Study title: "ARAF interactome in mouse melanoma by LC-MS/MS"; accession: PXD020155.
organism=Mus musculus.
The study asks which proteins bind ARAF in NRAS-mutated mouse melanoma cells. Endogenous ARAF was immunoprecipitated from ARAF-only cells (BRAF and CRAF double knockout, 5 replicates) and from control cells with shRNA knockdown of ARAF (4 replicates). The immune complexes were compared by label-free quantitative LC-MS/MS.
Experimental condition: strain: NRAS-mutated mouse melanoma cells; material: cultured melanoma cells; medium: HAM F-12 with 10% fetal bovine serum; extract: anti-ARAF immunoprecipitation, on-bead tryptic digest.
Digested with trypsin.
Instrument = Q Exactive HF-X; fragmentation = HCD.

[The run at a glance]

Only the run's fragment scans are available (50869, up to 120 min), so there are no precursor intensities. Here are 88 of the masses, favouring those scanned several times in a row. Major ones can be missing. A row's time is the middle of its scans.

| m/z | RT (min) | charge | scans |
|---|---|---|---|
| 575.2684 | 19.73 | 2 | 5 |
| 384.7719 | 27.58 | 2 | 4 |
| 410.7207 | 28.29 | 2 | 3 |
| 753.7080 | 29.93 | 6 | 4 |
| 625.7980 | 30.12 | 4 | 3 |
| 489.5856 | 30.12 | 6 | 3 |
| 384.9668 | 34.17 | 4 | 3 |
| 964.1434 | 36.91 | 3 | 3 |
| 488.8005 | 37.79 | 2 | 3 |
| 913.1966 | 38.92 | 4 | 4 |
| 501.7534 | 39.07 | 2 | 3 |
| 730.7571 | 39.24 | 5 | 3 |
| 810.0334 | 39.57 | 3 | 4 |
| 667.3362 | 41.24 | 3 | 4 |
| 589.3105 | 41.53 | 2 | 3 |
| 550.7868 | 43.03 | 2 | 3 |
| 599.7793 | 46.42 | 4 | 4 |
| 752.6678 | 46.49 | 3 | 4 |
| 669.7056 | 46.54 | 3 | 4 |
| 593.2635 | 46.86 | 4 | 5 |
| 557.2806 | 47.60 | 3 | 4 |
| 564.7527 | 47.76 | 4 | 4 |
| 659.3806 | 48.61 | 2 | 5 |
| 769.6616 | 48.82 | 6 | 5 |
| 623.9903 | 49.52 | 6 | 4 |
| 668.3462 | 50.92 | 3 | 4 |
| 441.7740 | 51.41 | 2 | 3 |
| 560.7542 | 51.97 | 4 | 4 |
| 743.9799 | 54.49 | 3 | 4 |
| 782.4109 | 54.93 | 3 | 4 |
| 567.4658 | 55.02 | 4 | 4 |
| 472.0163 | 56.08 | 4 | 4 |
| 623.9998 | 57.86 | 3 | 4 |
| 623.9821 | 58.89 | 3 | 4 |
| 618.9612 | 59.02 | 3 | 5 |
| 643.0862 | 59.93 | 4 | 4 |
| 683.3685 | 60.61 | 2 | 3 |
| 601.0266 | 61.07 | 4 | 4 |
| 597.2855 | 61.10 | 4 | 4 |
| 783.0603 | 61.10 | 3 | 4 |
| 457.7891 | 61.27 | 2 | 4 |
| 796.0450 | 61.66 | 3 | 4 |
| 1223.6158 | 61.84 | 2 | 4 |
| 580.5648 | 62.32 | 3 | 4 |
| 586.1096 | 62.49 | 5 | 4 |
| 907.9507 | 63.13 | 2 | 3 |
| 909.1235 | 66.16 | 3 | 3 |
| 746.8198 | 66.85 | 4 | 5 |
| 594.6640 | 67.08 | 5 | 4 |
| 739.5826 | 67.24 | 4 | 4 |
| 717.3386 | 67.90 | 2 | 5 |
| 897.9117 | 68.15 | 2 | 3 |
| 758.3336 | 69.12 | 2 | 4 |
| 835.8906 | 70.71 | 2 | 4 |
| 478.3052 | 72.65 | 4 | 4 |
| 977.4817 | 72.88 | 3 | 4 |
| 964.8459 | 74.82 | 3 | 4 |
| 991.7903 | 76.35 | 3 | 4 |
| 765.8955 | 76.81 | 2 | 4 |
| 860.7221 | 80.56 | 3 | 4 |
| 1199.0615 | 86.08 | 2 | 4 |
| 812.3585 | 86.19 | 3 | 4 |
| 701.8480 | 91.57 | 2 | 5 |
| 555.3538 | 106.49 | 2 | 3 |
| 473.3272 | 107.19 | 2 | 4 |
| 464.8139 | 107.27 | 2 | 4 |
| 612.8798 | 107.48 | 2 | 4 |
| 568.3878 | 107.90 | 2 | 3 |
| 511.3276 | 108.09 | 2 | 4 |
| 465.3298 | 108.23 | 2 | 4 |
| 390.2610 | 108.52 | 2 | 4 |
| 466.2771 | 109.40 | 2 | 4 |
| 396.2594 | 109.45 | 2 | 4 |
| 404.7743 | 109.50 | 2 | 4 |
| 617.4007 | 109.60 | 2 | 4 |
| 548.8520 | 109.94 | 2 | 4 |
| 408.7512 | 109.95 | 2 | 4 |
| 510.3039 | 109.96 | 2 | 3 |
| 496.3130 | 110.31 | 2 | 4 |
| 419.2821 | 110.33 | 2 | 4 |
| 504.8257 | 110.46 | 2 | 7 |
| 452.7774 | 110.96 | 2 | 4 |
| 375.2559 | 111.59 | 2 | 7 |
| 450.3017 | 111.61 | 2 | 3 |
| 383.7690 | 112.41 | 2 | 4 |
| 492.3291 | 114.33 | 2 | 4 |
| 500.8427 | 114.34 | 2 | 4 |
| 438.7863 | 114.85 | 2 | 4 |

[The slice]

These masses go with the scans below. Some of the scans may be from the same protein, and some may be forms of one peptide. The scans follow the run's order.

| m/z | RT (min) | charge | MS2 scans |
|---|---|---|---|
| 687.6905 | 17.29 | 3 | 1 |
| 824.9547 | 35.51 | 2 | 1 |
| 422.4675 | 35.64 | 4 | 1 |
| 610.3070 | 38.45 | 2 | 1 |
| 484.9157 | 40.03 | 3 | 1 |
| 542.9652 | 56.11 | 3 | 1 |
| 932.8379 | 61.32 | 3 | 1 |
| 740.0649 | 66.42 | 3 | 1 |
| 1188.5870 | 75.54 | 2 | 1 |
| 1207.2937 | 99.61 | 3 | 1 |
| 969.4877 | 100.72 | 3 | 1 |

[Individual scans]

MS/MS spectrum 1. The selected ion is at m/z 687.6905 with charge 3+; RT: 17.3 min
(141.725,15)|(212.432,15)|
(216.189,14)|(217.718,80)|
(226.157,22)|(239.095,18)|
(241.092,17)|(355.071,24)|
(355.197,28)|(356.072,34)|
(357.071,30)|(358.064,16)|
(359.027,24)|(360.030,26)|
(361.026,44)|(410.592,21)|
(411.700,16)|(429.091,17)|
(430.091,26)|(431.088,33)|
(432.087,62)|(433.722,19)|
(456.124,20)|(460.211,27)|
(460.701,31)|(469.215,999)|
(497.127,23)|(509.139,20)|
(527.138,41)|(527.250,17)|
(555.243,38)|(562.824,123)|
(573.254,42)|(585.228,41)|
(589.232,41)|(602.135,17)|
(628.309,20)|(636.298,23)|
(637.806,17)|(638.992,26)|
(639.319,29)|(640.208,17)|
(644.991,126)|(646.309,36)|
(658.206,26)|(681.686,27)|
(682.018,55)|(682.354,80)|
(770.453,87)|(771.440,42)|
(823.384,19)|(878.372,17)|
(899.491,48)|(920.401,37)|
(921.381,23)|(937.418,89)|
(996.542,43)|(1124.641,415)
Rank 1: ANFSVMGMVKSLTKSSM(ox)VK
Confidence in the match: tentative
Fragment annotation:
y10++: 562.82
precursor-H2O+++: 681.69
precursor-NH3+++: 682.02
precursor-NH3+++ isotope: 682.35
b9-NH3: 920.40
b9: 937.42
y9: 996.54
y10: 1124.64

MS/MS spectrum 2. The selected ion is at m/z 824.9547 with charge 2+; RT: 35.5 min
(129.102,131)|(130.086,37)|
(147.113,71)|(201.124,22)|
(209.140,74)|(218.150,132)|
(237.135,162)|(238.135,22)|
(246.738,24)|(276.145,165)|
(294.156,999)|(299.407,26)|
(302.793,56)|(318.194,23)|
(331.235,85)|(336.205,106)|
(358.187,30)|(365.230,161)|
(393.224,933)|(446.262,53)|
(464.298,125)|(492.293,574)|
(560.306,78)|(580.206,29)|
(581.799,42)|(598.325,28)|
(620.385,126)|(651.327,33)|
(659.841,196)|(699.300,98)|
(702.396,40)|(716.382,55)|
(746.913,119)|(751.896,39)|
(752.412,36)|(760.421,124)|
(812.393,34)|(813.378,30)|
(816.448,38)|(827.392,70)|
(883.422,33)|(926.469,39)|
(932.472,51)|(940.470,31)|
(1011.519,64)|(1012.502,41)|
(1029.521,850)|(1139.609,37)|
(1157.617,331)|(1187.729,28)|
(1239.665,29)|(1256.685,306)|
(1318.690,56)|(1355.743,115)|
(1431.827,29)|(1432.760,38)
Rank 1: KGPEDTAQLAHAVLAK
Confidence in the match: fairly confident
Fragment annotation:
y1-H2O: 129.10
y1-NH3: 130.09
y1: 147.11
y2-NH3: 201.12
y2: 218.15
y3: 331.24
b13-NH3++: 651.33
b13++: 659.84
b14++: 716.38
b15++: 751.90
precursor-NH3++: 816.45
b8: 827.39
b9: 940.47
b10: 1011.52
b13: 1318.69

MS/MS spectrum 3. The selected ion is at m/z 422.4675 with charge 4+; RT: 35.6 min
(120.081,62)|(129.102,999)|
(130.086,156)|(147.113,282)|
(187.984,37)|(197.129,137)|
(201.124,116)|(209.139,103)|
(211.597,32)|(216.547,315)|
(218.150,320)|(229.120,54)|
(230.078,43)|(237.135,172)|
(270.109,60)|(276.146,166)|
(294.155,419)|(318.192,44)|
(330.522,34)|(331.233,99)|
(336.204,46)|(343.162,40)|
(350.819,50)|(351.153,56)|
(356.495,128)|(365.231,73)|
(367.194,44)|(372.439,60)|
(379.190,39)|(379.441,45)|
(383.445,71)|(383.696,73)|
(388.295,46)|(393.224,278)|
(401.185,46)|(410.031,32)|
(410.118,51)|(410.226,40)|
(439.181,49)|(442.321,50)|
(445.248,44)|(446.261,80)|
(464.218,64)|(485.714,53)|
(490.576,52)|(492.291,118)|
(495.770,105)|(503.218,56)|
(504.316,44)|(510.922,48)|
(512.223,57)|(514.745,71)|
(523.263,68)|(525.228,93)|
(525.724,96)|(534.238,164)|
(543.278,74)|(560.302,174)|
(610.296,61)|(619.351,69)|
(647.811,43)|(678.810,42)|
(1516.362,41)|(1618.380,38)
Rank 1: KGPEDTAQLAHAVLAK with a calcium ion in place of two protons (+37.947 Da); the site is not settled
Confidence in the match: tentative
Fragment annotation:
y1-H2O: 129.10
y1-NH3: 130.09
y1: 147.11
y2-NH3: 201.12
y2: 218.15
y3: 331.23
b14+++: 490.58
b10++: 525.23
y12++: 619.35
b13++: 678.81

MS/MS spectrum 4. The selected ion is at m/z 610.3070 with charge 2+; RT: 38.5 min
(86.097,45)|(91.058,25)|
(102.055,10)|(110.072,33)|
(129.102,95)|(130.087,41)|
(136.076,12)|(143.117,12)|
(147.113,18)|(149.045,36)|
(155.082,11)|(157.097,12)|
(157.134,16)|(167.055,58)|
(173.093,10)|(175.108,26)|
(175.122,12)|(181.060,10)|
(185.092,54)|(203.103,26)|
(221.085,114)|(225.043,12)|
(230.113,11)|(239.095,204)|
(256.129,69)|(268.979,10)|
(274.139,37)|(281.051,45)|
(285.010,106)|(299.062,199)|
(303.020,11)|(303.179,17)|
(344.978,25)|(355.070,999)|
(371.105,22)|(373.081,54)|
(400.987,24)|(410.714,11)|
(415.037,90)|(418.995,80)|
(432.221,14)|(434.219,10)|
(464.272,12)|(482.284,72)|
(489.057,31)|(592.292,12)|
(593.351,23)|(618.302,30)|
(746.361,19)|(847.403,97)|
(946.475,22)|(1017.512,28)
Rank 1: TTAVTQWEQR
Confidence in the match: fairly confident
Fragment annotation:
imm(E): 102.06
a2: 175.11
y1: 175.12
b2-H2O: 185.09
b2: 203.10
b3-H2O: 256.13
b3: 274.14
y2: 303.18
y3: 432.22
y4: 618.30
y5: 746.36
y6: 847.40
y7: 946.48
y8: 1017.51

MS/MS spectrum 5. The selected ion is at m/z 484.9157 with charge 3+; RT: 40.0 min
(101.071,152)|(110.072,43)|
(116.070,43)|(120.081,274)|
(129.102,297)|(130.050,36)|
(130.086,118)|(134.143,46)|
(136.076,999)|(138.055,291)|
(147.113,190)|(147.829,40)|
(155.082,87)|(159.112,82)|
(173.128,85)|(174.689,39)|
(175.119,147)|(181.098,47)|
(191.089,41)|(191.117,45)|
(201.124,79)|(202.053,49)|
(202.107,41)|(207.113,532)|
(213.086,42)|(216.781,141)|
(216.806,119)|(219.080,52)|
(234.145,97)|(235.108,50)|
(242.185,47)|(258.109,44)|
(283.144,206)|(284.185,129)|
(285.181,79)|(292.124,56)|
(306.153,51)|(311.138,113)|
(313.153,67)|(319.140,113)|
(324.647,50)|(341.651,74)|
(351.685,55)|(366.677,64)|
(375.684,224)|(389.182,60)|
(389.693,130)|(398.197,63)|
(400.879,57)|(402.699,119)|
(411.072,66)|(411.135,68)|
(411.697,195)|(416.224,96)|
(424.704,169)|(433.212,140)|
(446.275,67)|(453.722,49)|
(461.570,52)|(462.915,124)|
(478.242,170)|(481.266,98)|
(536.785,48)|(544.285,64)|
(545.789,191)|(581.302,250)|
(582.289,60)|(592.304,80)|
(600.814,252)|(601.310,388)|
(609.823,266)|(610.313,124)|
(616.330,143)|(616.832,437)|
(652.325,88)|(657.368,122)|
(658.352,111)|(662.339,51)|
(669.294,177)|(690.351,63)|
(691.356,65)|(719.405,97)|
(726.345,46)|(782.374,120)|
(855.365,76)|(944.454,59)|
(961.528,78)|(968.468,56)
Rank 1: AYQEELSRELSK
Confidence in the match: confident
Fragment annotation:
imm(Q): 101.07
y1-H2O: 129.10
y1-NH3: 130.09
imm(Y): 136.08
y1: 147.11
a2: 207.11
y2: 234.15
b2: 235.11
y8++: 481.27
y9-H2O++: 536.79
y9++: 545.79
y10-H2O++: 600.81
y10-NH3++: 601.31
y10++: 609.82
b10++: 610.31
y11++: 691.36
y6: 719.41
y8: 961.53

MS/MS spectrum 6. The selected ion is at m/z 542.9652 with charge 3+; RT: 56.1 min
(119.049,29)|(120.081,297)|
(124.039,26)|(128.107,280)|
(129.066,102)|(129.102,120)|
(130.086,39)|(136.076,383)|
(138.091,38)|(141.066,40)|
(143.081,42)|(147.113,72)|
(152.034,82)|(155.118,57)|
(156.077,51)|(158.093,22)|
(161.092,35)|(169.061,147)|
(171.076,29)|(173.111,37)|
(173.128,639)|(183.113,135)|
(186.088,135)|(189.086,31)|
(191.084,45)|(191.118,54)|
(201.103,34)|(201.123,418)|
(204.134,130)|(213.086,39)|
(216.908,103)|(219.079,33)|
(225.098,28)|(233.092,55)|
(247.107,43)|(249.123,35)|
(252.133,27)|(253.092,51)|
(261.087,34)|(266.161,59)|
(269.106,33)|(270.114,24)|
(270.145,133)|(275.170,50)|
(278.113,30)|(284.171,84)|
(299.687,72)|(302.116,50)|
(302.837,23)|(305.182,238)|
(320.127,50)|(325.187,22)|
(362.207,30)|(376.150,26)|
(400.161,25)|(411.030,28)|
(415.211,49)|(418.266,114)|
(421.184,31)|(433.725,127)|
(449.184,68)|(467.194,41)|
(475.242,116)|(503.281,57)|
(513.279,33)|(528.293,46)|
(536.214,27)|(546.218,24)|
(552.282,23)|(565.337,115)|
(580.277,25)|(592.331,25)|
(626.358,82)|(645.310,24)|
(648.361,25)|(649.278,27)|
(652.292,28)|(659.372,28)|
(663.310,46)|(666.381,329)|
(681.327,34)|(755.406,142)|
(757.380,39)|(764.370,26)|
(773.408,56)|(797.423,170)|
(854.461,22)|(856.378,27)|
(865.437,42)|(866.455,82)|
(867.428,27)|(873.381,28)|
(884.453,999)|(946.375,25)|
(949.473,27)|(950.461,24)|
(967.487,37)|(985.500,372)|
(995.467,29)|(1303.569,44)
Rank 1: AGDRLIEVNGVDLAGK
Confidence in the match: fairly confident
Fragment annotation:
b2: 129.07
y1-H2O: 129.10
y1-NH3: 130.09
y3++: 138.09
y1: 147.11
y2: 204.13
y3: 275.17
y5: 503.28
b5: 513.28
b6: 626.36
y7: 659.37
b7: 755.41
y8: 773.41
b8: 854.46
Probably co-isolated: VTSMTFLTGK, charge 2, m/z 542.79; its peaks: b2 201.12, y3 305.18, y4 418.27, y5 565.34, y6 666.38, y7 797.42, y8 884.45, y9 985.50

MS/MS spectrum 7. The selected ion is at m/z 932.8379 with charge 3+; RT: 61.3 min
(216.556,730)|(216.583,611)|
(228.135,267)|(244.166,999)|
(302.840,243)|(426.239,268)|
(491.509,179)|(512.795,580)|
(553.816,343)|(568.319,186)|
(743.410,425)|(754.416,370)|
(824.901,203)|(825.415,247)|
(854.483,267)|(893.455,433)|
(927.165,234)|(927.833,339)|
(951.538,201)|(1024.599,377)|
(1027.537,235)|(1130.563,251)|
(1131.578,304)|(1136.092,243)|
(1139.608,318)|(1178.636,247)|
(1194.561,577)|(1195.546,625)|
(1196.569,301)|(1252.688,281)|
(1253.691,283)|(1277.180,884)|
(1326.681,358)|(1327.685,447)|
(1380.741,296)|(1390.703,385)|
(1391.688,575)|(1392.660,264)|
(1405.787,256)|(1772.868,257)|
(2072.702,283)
Rank 1: FGRAPTLPSSTSTLQLDGLTRAPGQPK
Confidence in the match: fairly confident
Fragment annotation:
y2: 244.17
internal-RAPT: 426.24
y10++: 512.80
b7: 743.41
y8: 854.48
precursor-NH3+++: 927.17
y10: 1024.60
y20++: 1027.54
b22++: 1136.09
y11: 1139.61
y12: 1252.69
y12 isotope: 1253.69
b25++: 1277.18
y13: 1380.74
b17: 1772.87

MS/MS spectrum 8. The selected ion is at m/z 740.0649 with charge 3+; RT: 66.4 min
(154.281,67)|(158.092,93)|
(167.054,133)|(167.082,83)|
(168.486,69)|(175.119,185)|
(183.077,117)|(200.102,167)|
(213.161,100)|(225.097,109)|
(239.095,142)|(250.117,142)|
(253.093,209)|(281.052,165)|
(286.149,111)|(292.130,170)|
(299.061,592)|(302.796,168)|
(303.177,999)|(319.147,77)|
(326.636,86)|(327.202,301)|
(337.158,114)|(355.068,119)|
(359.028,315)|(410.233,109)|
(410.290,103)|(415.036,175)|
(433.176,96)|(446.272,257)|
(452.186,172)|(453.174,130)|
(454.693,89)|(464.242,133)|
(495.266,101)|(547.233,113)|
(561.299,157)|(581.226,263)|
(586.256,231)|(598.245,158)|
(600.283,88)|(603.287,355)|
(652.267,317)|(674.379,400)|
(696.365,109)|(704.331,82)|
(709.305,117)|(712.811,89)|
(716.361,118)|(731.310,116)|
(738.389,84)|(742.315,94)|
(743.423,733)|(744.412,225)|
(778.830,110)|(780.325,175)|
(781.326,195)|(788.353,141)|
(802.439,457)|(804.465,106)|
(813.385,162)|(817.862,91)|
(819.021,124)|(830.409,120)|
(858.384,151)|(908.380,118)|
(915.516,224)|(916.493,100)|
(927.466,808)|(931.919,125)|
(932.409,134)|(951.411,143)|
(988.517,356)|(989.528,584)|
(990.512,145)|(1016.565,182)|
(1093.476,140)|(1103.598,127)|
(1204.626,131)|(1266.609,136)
Against scan 7, the neutral mass is about 578.32 Da lighter. Shared peaks include that scan's b7. Shifted by that mass, divided by the ion's charge: that scan's y10 to 446.27 (y4 here), y11 to 561.30 (y5 here), y12 to 674.38 (y6 here), y13 to 802.44 (y7 here), y20++ to 738.39 (y14++ here).
Rank 1: FGRAPTLPSSTSTLQLDGLTR
Confidence in the match: fairly confident
Fragment annotation:
y1-NH3: 158.09
y1: 175.12
y4: 446.27
y5: 561.30
y6: 674.38
y14++: 738.39
b7: 743.42
y7: 802.44
y8: 915.52
y9: 1016.57
y10: 1103.60

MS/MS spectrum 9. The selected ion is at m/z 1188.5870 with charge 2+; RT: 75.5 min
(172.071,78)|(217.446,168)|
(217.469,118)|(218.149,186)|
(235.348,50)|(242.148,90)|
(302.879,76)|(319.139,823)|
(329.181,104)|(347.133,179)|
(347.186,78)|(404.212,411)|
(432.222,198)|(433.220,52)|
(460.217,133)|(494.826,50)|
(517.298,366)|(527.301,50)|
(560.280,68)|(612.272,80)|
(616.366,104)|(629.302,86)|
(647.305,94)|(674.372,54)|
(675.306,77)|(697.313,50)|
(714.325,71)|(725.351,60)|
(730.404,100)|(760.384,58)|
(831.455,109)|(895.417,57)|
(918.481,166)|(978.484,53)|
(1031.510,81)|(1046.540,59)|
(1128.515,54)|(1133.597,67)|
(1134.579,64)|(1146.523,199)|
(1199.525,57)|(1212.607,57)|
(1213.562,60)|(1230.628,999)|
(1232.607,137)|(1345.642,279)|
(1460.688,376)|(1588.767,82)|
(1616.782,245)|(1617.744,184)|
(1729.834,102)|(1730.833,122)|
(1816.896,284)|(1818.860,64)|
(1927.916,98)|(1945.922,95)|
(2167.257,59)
Rank 1: unknown

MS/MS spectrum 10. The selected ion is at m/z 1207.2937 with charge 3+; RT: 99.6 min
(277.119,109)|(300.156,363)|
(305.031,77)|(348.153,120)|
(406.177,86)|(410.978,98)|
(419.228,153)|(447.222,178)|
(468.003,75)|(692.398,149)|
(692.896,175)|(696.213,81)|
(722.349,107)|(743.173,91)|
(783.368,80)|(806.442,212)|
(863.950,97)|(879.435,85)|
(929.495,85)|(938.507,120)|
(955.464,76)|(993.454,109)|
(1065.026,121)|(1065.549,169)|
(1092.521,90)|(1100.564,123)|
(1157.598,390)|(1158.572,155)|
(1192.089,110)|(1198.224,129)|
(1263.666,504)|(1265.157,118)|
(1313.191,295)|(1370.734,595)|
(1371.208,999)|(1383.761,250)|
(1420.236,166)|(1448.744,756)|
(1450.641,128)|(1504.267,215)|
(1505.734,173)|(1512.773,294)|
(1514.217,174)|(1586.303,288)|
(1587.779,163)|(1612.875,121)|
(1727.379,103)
Rank 1: VAEFFQGVDVIVNASSVEDIDAGAIGQRLSNGLAR at M+2
Confidence in the match: fairly confident
Fragment annotation:
internal-EF: 277.12
b3: 300.16
internal-AEF: 348.15
a4: 419.23
b4: 447.22
y14++: 692.40
y14++ isotope: 692.90
b6: 722.35
y16++: 806.44
y17++: 863.95
b9: 993.45
y21++: 1065.03
b10: 1092.52
y22++: 1100.56
y23++: 1157.60
y25++: 1263.67
y26++: 1313.19
y27++: 1370.73
y14: 1383.76
y28++: 1420.24
y29++: 1448.74
y30-NH3++: 1504.27
y30++: 1512.77
y31++: 1586.30

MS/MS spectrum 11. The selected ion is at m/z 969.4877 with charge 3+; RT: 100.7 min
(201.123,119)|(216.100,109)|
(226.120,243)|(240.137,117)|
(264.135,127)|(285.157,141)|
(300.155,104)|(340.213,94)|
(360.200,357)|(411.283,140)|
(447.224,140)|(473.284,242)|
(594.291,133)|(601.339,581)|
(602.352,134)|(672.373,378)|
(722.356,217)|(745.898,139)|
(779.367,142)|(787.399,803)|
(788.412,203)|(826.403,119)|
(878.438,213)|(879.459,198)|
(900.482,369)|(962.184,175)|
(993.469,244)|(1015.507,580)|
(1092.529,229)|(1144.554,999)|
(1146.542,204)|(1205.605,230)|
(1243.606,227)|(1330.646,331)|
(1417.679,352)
Rank 1: VAEFFQGVDVIVNASSVEDIDAGAIGQR
Confidence in the match: confident
Fragment annotation:
b3: 300.16
y3: 360.20
b4: 447.22
y4: 473.28
b5: 594.29
y6: 601.34
y7: 672.37
b6: 722.36
b7: 779.37
y8: 787.40
b8: 878.44
y9: 900.48
b9: 993.47
y10: 1015.51
b10: 1092.53
y11: 1144.55
b11: 1205.61
y12: 1243.61
y13: 1330.65
y14: 1417.68

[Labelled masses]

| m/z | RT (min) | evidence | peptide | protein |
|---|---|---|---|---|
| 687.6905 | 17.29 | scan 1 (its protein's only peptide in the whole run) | ANFSVMGMVKSLTKSSM(ox)VK (uncertain) | Wfs1, if the peptide is right (rests on one peptide) |
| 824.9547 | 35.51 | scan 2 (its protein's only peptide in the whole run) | KGPEDTAQLAHAVLAK | Stxbp2 (rests on one peptide) |
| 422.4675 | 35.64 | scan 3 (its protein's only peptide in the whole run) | KGPEDTAQLAHAVLAK with a calcium ion in place of two protons (+37.947 Da); the site is not settled (only a guess) | Stxbp2, if the peptide is right (rests on one peptide) |
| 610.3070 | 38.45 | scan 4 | TTAVTQWEQR | Med16 |
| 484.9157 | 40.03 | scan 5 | AYQEELSRELSK | Triobp |
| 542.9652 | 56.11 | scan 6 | AGDRLIEVNGVDLAGK | Pard3 |
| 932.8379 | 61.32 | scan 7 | FGRAPTLPSSTSTLQLDGLTRAPGQPK | Med16 |
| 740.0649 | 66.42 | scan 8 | FGRAPTLPSSTSTLQLDGLTR | Med16 |
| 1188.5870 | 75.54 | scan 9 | unknown | - |
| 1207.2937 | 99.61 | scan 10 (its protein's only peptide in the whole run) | VAEFFQGVDVIVNASSVEDIDAGAIGQRLSNGLAR at M+2 | Dbn1 (rests on one peptide) |
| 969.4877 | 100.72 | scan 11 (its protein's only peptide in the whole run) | VAEFFQGVDVIVNASSVEDIDAGAIGQR | Dbn1 (rests on one peptide) |

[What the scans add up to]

- Scans 4, 7 and 8: 3 peptides of Mediator of RNA polymerase II transcription subunit 16 (Med16, Q6PGF3). These scans cover residues 739-765 and 800-809 of its 828 residues.
- Scans 10 and 11: 2 peptides of Drebrin (Dbn1, Q9QXS6). These scans cover residues 105-139 of its 706 residues.